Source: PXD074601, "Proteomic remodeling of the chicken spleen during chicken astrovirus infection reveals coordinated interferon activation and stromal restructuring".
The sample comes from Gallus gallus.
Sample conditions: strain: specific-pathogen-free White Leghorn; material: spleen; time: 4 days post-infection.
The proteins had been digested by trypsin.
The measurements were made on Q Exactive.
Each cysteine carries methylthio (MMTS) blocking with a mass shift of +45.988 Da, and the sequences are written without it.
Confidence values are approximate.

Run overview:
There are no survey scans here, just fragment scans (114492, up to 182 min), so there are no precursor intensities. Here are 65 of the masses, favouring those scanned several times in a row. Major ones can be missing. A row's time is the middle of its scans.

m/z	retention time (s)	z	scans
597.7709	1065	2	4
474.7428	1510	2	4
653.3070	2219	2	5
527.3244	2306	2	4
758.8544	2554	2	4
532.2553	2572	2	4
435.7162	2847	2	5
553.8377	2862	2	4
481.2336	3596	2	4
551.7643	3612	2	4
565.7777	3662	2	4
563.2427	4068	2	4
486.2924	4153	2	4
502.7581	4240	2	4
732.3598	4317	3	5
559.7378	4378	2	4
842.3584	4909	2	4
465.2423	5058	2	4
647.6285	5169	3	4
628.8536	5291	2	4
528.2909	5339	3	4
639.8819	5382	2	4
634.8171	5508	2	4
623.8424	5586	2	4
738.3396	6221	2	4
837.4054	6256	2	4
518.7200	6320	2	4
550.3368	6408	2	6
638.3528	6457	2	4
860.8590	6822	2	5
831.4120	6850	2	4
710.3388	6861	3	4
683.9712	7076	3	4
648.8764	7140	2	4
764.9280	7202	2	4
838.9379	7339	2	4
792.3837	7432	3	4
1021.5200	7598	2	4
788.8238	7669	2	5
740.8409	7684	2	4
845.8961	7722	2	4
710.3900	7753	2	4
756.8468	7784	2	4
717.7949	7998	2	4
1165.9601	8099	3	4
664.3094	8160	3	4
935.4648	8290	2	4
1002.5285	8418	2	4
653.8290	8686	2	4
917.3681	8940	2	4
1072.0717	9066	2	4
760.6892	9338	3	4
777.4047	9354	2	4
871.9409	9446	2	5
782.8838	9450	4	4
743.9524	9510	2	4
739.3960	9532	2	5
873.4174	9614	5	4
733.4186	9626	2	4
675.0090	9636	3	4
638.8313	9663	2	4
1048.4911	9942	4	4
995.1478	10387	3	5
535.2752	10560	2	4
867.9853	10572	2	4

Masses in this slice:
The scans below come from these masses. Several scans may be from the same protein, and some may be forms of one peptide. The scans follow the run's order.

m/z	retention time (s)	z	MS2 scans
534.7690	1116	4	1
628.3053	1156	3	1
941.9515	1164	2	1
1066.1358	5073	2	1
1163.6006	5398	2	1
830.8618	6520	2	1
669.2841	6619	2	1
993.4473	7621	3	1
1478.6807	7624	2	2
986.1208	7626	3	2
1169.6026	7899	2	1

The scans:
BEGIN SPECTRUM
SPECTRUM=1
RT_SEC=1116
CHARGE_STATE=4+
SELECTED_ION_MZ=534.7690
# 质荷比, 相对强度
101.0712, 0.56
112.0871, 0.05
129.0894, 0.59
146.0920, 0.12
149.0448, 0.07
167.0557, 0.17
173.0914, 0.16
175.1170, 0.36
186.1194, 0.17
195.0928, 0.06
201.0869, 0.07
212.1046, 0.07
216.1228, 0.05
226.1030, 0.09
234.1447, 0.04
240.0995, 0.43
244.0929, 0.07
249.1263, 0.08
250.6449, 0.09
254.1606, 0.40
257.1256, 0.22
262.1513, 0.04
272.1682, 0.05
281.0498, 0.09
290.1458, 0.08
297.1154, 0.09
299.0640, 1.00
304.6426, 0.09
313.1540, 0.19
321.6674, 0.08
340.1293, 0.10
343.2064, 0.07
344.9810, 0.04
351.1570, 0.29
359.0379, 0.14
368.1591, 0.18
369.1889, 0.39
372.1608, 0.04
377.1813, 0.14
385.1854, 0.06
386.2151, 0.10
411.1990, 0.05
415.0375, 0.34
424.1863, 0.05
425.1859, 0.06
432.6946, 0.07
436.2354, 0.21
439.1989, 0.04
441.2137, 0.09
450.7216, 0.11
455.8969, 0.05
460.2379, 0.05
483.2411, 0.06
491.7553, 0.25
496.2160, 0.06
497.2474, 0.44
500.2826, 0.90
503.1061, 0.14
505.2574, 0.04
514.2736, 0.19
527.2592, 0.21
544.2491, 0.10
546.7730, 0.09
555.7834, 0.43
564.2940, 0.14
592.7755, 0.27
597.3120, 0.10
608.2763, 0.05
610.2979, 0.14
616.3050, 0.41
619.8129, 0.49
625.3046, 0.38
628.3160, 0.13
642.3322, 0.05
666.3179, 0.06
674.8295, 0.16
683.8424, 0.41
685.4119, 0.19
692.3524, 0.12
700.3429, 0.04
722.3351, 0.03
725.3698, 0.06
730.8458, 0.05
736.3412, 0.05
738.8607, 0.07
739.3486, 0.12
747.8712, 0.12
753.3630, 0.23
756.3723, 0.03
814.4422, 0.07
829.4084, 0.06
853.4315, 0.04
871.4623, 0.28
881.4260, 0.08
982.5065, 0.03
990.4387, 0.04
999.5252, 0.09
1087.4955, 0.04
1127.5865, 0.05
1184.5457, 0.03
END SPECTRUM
Best hit: RPDQQQQQQQGEGKPIDR
Probability: 0.99
Competing matches: nothing close
Source protein: SERPINE1 mRNA binding protein 1 (SERBP1, A0A8V1A031)
Fragment annotation: 175.1170 = y1, 290.1458 = y2, 500.2826 = y4, 250.6449 = y4++, 343.2064 = y6++, 814.4422 = y7, 871.4623 = y8, 436.2354 = y8++, 999.5252 = y9, 1127.5865 = y10, 564.2940 = y10++, 628.3160 = y11++, 692.3524 = y12++, 756.3723 = y13++, 254.1606 = b2, 369.1889 = b3, 497.2474 = b4, 249.1263 = b4++, 625.3046 = b5, 313.1540 = b5++, 753.3630 = b6, 377.1813 = b6++, 881.4260 = b7, 441.2137 = b7++, 616.3050 = b16+++, 982.5065 = y9-NH3, 491.7553 = y9-NH3++, 555.7834 = y10-NH3++, 619.8129 = y11-NH3++, 683.8424 = y12-NH3++, 747.8712 = y13-NH3++, 608.2763 = b5-NH3, 304.6426 = b5-NH3++, 736.3412 = b6-NH3, 432.6946 = b7-NH3++, 597.3120 = a5, 725.3698 = a6, 853.4315 = a7, 244.0929 = int. DQ, 257.1256 = int. QQ, 385.1854 = int. QQQ, 101.0712 = imm Q, 112.0871 = imm R-NH3

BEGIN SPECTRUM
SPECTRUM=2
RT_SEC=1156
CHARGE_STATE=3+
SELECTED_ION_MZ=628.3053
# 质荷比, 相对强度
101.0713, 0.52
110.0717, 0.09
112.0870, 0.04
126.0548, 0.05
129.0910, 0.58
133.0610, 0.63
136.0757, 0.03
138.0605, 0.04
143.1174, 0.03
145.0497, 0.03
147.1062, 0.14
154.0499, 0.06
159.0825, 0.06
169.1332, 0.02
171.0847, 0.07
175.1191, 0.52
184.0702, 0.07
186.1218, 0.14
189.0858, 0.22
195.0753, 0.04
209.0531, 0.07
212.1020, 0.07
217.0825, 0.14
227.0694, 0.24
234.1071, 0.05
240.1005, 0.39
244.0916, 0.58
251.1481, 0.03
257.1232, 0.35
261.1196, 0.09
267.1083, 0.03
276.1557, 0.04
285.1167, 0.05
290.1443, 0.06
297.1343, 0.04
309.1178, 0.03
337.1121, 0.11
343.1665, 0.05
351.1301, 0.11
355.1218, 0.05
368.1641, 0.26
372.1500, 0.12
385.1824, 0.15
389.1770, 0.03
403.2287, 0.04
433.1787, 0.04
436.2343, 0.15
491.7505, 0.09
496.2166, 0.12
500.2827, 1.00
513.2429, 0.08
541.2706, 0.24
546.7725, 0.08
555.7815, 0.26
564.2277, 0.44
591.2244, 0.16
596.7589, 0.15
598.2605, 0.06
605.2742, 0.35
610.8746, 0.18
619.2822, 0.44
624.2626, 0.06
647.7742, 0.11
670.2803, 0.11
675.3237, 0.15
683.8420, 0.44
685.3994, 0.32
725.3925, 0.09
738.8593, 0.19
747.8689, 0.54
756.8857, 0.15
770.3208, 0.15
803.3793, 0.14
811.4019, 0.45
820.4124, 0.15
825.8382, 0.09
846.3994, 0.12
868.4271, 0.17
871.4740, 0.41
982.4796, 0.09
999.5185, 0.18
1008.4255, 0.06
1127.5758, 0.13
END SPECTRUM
Relative to scan 1, this peptide measures about 253.15 Da lighter. Shared peaks include scan 1's y1, y2, y4, y8, y8++, y9 and y10. Shifted by that mass: scan 1's b4 to 244.0916 (b2 here), b5 to 372.1500 (b3 here).
Best hit: DQQQQQQQGEGKPIDR
Probability: 0.99
Competing matches: nothing close
Source protein: SERPINE1 mRNA binding protein 1 (SERBP1, A0A8V1A031)
Fragment annotation: 175.1191 = y1, 290.1443 = y2, 403.2287 = y3, 500.2827 = y4, 685.3994 = y6, 871.4740 = y8, 436.2343 = y8++, 999.5185 = y9, 1127.5758 = y10, 820.4124 = y14++, 244.0916 = b2, 372.1500 = b3, 982.4796 = y9-NH3, 491.7505 = y9-NH3++, 555.7815 = y10-NH3++, 683.8420 = y12-NH3++, 747.8689 = y13-NH3++, 811.4019 = y14-H2O++, 227.0694 = b2-NH3, 355.1218 = b3-NH3, 186.1218 = int. GK, 257.1232 = int. QQ, 385.1824 = int. QQQ, 513.2429 = int. QQQQ, 101.0713 = imm Q, 112.0870 = imm R-NH3

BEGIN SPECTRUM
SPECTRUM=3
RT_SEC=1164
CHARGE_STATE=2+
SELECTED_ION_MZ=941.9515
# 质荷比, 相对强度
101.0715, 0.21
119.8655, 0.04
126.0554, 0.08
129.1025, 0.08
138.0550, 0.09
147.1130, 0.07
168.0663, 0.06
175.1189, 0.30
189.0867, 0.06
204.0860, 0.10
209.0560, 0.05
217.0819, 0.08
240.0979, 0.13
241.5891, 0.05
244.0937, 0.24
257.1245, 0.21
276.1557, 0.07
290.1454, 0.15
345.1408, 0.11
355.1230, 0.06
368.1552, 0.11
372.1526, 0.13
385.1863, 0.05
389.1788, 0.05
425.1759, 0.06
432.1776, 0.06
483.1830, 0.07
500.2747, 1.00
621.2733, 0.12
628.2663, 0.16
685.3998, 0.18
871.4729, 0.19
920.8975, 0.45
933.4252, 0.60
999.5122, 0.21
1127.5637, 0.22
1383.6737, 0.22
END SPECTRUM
Same neutral mass as scan 2, in a different charge state and at about the same time. Recurring here: that scan's b3, y1, y2, y4, y6, y8, y9 and y10.
Best hit: DQQQQQQQGEGKPIDR
Probability: 0.99
Competing matches: nothing close
Source protein: SERPINE1 mRNA binding protein 1 (SERBP1, A0A8V1A031)
Fragment annotation: 175.1189 = y1, 290.1454 = y2, 500.2747 = y4, 685.3998 = y6, 871.4729 = y8, 999.5122 = y9, 1127.5637 = y10, 1383.6737 = y12, 244.0937 = b2, 372.1526 = b3, 628.2663 = b5, 355.1230 = b3-NH3, 483.1830 = b4-NH3, 933.4252 = p-NH3++, 257.1245 = int. QQ, 101.0715 = imm Q

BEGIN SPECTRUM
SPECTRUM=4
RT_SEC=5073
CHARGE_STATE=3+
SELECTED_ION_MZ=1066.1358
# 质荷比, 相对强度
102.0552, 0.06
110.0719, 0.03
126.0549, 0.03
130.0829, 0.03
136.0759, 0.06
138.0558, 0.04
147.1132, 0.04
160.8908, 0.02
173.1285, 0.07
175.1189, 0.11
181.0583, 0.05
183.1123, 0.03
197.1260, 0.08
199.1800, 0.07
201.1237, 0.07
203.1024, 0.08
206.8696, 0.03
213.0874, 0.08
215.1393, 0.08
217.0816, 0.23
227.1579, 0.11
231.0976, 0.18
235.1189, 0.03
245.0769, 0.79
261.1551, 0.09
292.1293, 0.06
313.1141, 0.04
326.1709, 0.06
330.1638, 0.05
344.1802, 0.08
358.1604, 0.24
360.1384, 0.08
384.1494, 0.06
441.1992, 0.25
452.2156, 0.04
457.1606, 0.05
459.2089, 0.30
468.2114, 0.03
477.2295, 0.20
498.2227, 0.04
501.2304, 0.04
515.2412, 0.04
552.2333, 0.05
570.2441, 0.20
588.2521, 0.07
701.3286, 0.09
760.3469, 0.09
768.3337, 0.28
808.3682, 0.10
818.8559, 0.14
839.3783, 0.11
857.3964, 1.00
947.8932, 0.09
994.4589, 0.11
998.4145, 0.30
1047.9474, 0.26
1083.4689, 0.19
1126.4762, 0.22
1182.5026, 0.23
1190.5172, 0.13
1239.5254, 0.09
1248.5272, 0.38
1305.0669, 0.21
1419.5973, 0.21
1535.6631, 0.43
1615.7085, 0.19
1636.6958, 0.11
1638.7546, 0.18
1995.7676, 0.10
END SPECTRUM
Best hit: DELTELDQSAVTEETPEGEEHPPADSENK
Probability: 0.99
Competing matches: nothing close
Source protein: SERPINE1 mRNA binding protein 1 (SERBP1, A0A8V1A031)
Fragment annotation: 147.1132 = y1, 261.1551 = y2, 477.2295 = y4, 760.3469 = y7, 857.3964 = y8, 994.4589 = y9, 1535.6631 = y14, 768.3337 = y14++, 1636.6958 = y15, 818.8559 = y15++, 947.8932 = y17++, 998.4145 = y18++, 1047.9474 = y19++, 1083.4689 = y20++, 1248.5272 = y23++, 1305.0669 = y24++, 245.0769 = b2, 358.1604 = b3, 459.2089 = b4, 588.2521 = b5, 701.3286 = b6, 839.3783 = y8-H2O, 1182.5026 = y22-NH3++, 1239.5254 = y23-H2O++, 441.1992 = b4-H2O, 570.2441 = b5-H2O, 217.0816 = a2, 330.1638 = a3, 173.1285 = int. VT-CO, 183.1123 = int. VT-H2O, 197.1260 = int. LT-H2O, 201.1237 = int. VT, 203.1024 = int. TE-CO, 213.0874 = int. TE-H2O, 215.1393 = int. LT, 231.0976 = int. TE, 235.1189 = int. HP, 326.1709 = int. ELT-H2O, 344.1802 = int. ELT, 360.1384 = int. TEE, 468.2114 = int. PPADS, 102.0552 = imm E, 110.0719 = imm H

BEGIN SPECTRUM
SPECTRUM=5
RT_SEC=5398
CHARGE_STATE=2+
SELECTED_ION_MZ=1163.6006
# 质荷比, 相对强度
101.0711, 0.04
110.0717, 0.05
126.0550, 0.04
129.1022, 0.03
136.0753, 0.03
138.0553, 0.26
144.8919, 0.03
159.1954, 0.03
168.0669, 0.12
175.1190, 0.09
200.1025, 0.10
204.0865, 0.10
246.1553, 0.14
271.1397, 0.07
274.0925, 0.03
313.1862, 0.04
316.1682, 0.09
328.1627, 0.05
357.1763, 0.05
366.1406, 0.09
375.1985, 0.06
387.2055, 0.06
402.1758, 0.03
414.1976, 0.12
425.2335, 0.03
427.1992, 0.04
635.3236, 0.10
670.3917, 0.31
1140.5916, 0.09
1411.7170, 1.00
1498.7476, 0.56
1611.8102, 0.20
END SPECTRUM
Best hit: LMAAQAQLSPSSAAGAAEPVVEAR isolated at M+1
Probability: 0.90
Competing matches: nothing close
Source protein: Mitochondrial glutamate carrier 1 (SLC25A22, A0A8V0ZTQ5)
Fragment annotation: 175.1190 = y1, 246.1553 = y2, 375.1985 = y3, 670.3917 = y6, 1140.5916 = y12, 1411.7170 = y15, 1498.7476 = y16, 316.1682 = b3, 387.2055 = b4, 200.1025 = int. AQ, 271.1397 = int. AAQ, 313.1862 = int. AQL, 328.1627 = int. QAQ, 414.1976 = int. PSSAA, 101.0711 = imm Q

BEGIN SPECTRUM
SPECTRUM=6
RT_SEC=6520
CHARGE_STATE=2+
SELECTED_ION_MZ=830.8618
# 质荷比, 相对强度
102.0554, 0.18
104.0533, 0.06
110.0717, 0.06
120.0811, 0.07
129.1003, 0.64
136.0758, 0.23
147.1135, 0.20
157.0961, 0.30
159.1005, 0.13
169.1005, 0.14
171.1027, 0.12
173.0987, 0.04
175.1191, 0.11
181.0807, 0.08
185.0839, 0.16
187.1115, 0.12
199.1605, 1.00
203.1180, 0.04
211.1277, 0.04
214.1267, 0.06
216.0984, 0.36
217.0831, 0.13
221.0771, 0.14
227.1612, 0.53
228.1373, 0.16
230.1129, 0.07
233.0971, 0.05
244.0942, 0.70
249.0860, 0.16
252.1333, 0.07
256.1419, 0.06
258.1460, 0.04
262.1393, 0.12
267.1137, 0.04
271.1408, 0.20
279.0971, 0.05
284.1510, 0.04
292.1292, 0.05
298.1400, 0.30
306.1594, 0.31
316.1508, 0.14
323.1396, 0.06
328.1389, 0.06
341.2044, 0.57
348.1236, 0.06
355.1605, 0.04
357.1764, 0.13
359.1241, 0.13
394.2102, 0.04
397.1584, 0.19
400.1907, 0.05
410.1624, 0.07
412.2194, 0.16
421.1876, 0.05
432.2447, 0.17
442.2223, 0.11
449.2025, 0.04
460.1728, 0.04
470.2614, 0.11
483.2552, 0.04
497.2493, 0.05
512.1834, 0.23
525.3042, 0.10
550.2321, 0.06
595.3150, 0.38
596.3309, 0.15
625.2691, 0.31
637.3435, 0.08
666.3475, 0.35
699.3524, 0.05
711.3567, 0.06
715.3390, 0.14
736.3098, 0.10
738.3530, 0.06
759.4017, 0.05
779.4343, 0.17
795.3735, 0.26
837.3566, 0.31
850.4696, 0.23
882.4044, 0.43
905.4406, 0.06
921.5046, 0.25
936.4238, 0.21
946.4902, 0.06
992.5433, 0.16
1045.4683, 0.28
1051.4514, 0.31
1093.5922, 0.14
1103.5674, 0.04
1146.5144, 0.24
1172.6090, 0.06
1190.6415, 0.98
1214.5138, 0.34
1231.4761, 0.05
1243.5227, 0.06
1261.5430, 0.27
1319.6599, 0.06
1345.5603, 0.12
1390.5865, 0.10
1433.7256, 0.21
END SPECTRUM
Best hit: GVNEDTYSGILDCTK
Probability: 0.99
Competing matches: nothing close
Source protein: Mitochondrial glutamate carrier 1 (SLC25A22, A0A8V0ZTQ5)
Fragment annotation: 147.1135 = y1, 397.1584 = y3, 512.1834 = y4, 625.2691 = y5, 738.3530 = y6, 795.3735 = y7, 882.4044 = y8, 1045.4683 = y9, 1146.5144 = y10, 1261.5430 = y11, 1390.5865 = y12, 157.0961 = b2, 271.1408 = b3, 1243.5227 = y11-H2O, 129.1003 = a2, 258.1460 = int. SGI, 102.0554 = imm E, 136.0758 = imm Y

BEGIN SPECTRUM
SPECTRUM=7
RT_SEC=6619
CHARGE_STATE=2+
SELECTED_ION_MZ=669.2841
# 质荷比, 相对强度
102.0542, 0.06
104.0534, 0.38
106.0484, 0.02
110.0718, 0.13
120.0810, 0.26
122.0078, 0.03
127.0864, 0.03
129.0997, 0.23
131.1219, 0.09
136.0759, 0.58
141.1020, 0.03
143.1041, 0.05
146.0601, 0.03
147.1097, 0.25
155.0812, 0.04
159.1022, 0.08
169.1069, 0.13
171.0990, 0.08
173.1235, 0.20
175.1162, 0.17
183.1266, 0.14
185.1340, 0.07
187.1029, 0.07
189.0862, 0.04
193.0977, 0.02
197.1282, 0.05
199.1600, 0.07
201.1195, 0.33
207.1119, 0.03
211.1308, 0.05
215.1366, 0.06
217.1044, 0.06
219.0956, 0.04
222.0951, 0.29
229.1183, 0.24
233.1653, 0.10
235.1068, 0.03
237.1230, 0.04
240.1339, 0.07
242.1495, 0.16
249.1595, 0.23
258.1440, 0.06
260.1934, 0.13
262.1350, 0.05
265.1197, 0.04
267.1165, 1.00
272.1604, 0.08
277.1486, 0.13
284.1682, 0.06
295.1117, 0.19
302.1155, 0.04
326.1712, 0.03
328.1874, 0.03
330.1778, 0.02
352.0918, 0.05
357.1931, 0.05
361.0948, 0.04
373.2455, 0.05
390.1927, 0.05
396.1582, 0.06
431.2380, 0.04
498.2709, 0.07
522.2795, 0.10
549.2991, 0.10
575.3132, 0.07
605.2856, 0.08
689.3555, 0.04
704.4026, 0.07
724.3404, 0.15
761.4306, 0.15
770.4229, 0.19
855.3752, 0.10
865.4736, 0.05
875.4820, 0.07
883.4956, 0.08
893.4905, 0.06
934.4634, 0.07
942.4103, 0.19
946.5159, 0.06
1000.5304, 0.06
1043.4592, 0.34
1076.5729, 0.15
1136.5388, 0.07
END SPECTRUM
Best hit: MYTSMSDCLIK
Probability: 0.99
Competing matches: nothing close
Source protein: Mitochondrial glutamate carrier 1 (SLC25A22, A0A8V0ZTQ5)
Fragment annotation: 260.1934 = y2, 522.2795 = y4, 724.3404 = y6, 855.3752 = y7, 942.4103 = y8, 1043.4592 = y9, 295.1117 = b2, 396.1582 = b3, 267.1165 = a2, 104.0534 = imm M, 136.0759 = imm Y
Further peaks fit a co-eluting peptide: SLAMEMVLTGER (2+), giving 272.1604 = b3, 575.3132 = y5, 934.4634 = y8, 1136.5388 = y10

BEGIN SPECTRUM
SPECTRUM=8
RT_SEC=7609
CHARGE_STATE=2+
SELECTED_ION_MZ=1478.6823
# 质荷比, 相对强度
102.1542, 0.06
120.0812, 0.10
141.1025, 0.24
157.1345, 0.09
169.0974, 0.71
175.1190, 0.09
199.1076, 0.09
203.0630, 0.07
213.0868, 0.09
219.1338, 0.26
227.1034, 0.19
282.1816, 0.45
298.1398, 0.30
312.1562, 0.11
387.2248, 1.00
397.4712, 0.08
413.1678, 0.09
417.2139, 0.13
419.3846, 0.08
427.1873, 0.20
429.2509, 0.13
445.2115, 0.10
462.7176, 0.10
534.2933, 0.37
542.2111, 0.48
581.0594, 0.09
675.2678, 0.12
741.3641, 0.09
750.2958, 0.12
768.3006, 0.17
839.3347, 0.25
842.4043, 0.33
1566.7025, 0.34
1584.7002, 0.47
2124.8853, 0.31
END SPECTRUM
Best hit: EFDVIHTPNQSSASAPDVDDPEAFPALS
Probability: 0.60
Competing matches: nothing close
Source protein: SERPINE1 mRNA binding protein 1 (SERBP1, A0A8V1A031), if the peptide is right
Fragment annotation: 219.1338 = y2, 387.2248 = y4, 534.2933 = y5, 741.3641 = b6, 842.4043 = b7, 282.1816 = int. PAL, 298.1398 = int. PEA, 312.1562 = int. PDV, 413.1678 = int. DPEA, 429.2509 = int. FPAL, 445.2115 = int. PEAF, 542.2111 = int. PDVDD, 120.0812 = imm F

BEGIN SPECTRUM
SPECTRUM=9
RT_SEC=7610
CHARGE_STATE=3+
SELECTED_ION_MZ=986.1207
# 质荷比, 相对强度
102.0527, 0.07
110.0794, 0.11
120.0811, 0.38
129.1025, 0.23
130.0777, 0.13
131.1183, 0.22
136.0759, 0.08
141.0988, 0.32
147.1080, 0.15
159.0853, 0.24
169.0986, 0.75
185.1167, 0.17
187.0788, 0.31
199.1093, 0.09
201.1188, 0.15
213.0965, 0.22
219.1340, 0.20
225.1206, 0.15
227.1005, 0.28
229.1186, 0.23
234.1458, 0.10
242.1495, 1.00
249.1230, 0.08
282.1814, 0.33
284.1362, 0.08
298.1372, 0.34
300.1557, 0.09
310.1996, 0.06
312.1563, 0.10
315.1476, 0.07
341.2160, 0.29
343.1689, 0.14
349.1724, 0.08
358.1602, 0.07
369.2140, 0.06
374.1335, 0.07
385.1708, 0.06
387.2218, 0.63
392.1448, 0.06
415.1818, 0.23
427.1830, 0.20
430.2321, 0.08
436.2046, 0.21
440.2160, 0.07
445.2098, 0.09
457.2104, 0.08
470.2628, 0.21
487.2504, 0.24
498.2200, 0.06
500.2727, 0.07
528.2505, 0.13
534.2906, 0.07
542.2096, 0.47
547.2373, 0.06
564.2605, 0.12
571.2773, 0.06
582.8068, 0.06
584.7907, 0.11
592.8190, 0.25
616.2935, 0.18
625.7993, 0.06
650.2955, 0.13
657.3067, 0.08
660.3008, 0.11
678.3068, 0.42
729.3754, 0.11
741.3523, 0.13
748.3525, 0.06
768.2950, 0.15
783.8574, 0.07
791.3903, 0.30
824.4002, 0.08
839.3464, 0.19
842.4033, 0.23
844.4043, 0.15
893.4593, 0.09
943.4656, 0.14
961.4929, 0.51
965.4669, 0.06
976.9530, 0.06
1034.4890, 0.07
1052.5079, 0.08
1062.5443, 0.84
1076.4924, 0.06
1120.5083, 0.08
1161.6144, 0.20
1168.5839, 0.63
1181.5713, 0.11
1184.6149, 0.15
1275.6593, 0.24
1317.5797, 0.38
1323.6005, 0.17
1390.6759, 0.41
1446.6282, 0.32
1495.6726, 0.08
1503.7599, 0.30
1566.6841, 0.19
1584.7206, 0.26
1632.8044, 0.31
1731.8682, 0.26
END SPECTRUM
Best hit: EFDVIHTPNQSSASAPDVDDPEAFPALS
Probability: 0.90
Competing matches: nothing close
Source protein: SERPINE1 mRNA binding protein 1 (SERBP1, A0A8V1A031)
Fragment annotation: 219.1340 = y2, 387.2218 = y4, 534.2906 = y5, 392.1448 = b3, 741.3523 = b6, 842.4033 = b7, 1181.5713 = b10, 678.3068 = b12++, 1584.7206 = b15, 369.2140 = y4-H2O, 374.1335 = b3-H2O, 824.4002 = b7-H2O, 625.7993 = b11-H2O++, 1495.6726 = b14-H2O, 748.3525 = b14-H2O++, 783.8574 = b15-H2O++, 249.1230 = a2, 120.0811 = imm F
Further peaks fit a co-eluting peptide: LQVELDNVTGLLNQSDSK (2+), giving 234.1458 = y2, 242.1495 = b2, 341.2160 = b3, 349.1724 = y3, 436.2046 = y4, 470.2628 = b4, 564.2605 = y5, 791.3903 = y7, 961.4929 = y9, 1062.5443 = y10, 1161.6144 = y11, 1390.6759 = y13, 1503.7599 = y14, 1632.8044 = y15, 1731.8682 = y16

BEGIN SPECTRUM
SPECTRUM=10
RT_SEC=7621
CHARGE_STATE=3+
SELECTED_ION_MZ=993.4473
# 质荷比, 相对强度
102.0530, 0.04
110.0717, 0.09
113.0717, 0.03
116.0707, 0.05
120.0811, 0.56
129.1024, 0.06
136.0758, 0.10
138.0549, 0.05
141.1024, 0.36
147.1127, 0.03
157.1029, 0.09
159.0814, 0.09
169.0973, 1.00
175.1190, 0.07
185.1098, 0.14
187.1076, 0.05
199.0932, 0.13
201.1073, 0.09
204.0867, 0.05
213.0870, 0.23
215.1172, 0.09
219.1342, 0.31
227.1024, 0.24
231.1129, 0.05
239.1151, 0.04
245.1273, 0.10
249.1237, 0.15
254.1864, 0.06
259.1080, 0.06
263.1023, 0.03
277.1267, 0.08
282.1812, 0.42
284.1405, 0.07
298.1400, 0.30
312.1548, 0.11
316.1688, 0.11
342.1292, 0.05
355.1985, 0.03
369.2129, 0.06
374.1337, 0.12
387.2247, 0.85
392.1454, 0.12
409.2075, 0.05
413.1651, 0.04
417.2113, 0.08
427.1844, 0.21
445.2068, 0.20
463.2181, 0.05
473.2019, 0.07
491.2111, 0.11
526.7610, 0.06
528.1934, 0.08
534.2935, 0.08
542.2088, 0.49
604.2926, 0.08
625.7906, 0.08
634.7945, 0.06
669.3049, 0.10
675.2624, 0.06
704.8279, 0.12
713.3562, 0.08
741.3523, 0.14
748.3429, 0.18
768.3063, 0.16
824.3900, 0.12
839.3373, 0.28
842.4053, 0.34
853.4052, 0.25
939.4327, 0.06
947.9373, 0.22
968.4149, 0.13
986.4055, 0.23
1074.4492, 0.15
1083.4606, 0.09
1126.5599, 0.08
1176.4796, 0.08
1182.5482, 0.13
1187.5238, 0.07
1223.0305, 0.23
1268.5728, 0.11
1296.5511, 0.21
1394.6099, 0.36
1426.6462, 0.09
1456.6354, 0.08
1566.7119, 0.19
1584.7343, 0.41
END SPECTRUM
Compared with scan 9, the neutral mass is about 21.98 Da heavier. Recurring here: scan 9's b3, b6, b7, b15, y2, y4 and y5.
Best hit: EFDVIHTPNQSSASAPDVDDPEAFPALS, carrying a sodium ion in place of a proton (+21.982 Da) at an undetermined site
Probability: 0.90
Competing matches: nothing close
Source protein: SERPINE1 mRNA binding protein 1 (SERBP1, A0A8V1A031)
Fragment annotation: 219.1342 = y2, 387.2247 = y4, 534.2935 = y5, 968.4149 = y9, 1083.4606 = y10, 1182.5482 = y11, 1394.6099 = y13, 392.1454 = b3, 491.2111 = b4, 604.2926 = b5, 741.3523 = b6, 842.4053 = b7, 1268.5728 = b11, 634.7945 = b11++, 1426.6462 = b13, 1584.7343 = b15, 1074.4492 = b20++, 1187.5238 = b22++, 1223.0305 = b23++, 1296.5511 = b24++, 369.2129 = y4-H2O, 259.1080 = b2-H2O, 374.1337 = b3-H2O, 473.2019 = b4-H2O, 824.3900 = b7-H2O, 625.7906 = b11-H2O++, 669.3049 = b12-H2O++, 704.8279 = b13-H2O++, 748.3429 = b14-H2O++, 1566.7119 = b15-H2O, 939.4327 = b18-H2O++, 102.0530 = a1, 249.1237 = a2, 463.2181 = a4, 141.1024 = int. AP-CO, 169.0973 = int. AP, 213.0870 = int. PD, 227.1024 = int. PE, 239.1151 = int. HT, 245.1273 = int. FP, 263.1023 = int. FD, 282.1812 = int. PAL, 298.1400 = int. PEA, 312.1548 = int. PDV, 427.1844 = int. PDVD, 445.2068 = int. PEAF, 110.0717 = imm H, 120.0811 = imm F

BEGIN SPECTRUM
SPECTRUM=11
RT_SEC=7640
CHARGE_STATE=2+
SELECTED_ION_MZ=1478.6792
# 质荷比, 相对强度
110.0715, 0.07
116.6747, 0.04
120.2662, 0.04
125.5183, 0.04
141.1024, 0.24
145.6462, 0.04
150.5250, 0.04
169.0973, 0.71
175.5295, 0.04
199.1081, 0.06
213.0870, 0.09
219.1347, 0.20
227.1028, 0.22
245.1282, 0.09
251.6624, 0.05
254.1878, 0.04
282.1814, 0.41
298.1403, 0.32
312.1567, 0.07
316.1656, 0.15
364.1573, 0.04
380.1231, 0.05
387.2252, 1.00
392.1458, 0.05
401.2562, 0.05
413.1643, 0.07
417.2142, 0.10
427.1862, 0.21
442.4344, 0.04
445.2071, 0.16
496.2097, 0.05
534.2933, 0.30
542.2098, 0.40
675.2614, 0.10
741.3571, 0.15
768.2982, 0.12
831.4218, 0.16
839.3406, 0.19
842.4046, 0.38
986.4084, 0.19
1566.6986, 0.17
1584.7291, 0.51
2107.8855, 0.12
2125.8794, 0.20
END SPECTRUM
The same neutral mass as scan 9, in a different charge state. Shared peaks include scan 9's b3, b6, b7, b15, y2, y4 and y5.
Best hit: EFDVIHTPNQSSASAPDVDDPEAFPALS
Probability: 0.90
Competing matches: nothing close
Source protein: SERPINE1 mRNA binding protein 1 (SERBP1, A0A8V1A031)
Fragment annotation: 219.1347 = y2, 387.2252 = y4, 534.2933 = y5, 831.4218 = y8, 392.1458 = b3, 741.3571 = b6, 842.4046 = b7, 1584.7291 = b15, 141.1024 = int. AP-CO, 169.0973 = int. AP, 199.1081 = int. TP, 213.0870 = int. PD, 227.1028 = int. PE, 245.1282 = int. FP, 282.1814 = int. PAL, 298.1403 = int. PEA, 312.1567 = int. PDV, 316.1656 = int. AFP, 413.1643 = int. DPEA, 427.1862 = int. PDVD, 445.2071 = int. PEAF, 542.2098 = int. PDVDD, 110.0715 = imm H

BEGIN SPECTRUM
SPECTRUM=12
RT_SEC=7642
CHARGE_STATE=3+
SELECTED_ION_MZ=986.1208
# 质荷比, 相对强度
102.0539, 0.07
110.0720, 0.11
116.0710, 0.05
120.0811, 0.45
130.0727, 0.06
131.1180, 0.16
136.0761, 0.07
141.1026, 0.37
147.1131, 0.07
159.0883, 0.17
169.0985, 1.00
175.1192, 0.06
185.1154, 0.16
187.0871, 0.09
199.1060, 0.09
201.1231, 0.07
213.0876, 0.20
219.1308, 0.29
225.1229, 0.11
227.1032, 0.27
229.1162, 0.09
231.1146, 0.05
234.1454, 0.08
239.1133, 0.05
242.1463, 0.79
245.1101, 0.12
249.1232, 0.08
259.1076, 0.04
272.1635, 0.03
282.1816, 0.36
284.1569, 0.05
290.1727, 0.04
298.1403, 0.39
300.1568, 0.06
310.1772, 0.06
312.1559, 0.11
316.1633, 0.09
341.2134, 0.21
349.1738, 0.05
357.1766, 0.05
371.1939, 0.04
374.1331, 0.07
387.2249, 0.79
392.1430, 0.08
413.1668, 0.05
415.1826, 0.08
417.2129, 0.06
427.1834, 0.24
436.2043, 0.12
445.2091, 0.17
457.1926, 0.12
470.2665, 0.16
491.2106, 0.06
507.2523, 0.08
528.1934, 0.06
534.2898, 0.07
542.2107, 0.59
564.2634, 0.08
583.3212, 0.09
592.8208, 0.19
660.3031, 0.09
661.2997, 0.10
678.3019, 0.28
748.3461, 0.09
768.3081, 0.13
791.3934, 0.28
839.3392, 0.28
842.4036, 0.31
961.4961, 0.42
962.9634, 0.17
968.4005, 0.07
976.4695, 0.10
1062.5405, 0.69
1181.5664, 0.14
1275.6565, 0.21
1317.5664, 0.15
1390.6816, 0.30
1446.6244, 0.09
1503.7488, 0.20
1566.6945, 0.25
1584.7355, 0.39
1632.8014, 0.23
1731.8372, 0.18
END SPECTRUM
Same precursor as scan 9. Shared peaks include that scan's b3, b7, b10, b12++, b15, y2, y4 and y5.
Best hit: EFDVIHTPNQSSASAPDVDDPEAFPALS
Probability: 0.90
Competing matches: nothing close
Source protein: SERPINE1 mRNA binding protein 1 (SERBP1, A0A8V1A031)
Fragment annotation: 219.1308 = y2, 290.1727 = y3, 387.2249 = y4, 534.2898 = y5, 392.1430 = b3, 491.2106 = b4, 842.4036 = b7, 1181.5664 = b10, 678.3019 = b12++, 1584.7355 = b15, 201.1231 = y2-H2O, 272.1635 = y3-H2O, 259.1076 = b2-H2O, 374.1331 = b3-H2O, 748.3461 = b14-H2O++, 1566.6945 = b15-H2O, 102.0539 = a1, 249.1232 = a2, 282.1816 = int. PAL, 298.1403 = int. PEA, 312.1559 = int. PDV, 316.1633 = int. AFP, 413.1668 = int. DPEA, 427.1834 = int. PDVD, 445.2091 = int. PEAF, 542.2107 = int. PDVDD, 110.0720 = imm H, 120.0811 = imm F
Further peaks fit a co-eluting peptide: LQVELDNVTGLLNQSDSK (2+), giving 147.1131 = y1, 234.1454 = y2, 349.1738 = y3, 436.2043 = y4, 564.2634 = y5, 961.4961 = y9, 1062.5405 = y10, 1275.6565 = y12, 1390.6816 = y13, 1632.8014 = y15

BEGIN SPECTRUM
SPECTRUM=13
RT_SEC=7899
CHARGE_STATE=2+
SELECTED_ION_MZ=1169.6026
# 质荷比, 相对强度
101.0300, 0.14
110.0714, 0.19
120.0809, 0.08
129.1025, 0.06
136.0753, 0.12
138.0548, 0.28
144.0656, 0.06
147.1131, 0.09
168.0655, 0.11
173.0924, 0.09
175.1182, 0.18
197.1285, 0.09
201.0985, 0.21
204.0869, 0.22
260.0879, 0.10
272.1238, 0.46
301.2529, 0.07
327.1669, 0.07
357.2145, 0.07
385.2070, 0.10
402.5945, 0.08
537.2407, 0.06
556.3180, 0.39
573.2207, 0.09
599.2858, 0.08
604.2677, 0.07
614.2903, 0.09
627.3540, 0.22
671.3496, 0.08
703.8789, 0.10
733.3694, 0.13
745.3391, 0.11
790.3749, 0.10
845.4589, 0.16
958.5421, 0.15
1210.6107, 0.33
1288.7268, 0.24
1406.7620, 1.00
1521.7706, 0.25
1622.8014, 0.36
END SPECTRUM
Best hit: AEALMTVTDPVHDIAFAPNLGR
Probability: 0.90
Competing matches: nothing close
Source protein: SEH1 like nucleoporin (SEH1L, A0A8V0X4F6)
Fragment annotation: 175.1182 = y1, 556.3180 = y5, 627.3540 = y6, 845.4589 = y8, 958.5421 = y9, 1406.7620 = y13, 703.8789 = y13++, 1521.7706 = y14, 272.1238 = b3, 385.2070 = b4, 599.2858 = b6-H2O, 173.0924 = a2, 357.2145 = a4, 197.1285 = int. PV, 110.0714 = imm H, 120.0809 = imm F

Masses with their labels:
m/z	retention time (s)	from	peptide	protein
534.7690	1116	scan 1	RPDQQQQQQQGEGKPIDR	SERBP1
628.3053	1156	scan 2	DQQQQQQQGEGKPIDR	SERBP1
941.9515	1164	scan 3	DQQQQQQQGEGKPIDR	SERBP1
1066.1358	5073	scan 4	DELTELDQSAVTEETPEGEEHPPADSENK	SERBP1
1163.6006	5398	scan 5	LMAAQAQLSPSSAAGAAEPVVEAR isolated at M+1	SLC25A22
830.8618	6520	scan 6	GVNEDTYSGILDCTK	SLC25A22
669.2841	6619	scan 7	MYTSMSDCLIK	SLC25A22
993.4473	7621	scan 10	EFDVIHTPNQSSASAPDVDDPEAFPALS plus a sodium ion in place of a proton (+21.982 Da), site not determined	SERBP1
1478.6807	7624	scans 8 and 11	EFDVIHTPNQSSASAPDVDDPEAFPALS	SERBP1
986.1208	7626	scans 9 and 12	EFDVIHTPNQSSASAPDVDDPEAFPALS	SERBP1
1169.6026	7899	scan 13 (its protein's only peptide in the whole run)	AEALMTVTDPVHDIAFAPNLGR	SEH1L (rests on one peptide)

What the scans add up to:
- Scans 1, 2, 3, 4, 9, 10, 11 and 12: 4 peptides of SERPINE1 mRNA binding protein 1 (SERBP1, A0A8V1A031). These scans cover residues 135-152, 256-284 and 421-448 of its 448 residues. Scan 8 may belong here too.
- Scans 5, 6 and 7: 3 peptides of Mitochondrial glutamate carrier 1 (SLC25A22, A0A8V0ZTQ5). These scans cover residues 45-55, 143-166 and 258-272 of its 445 residues.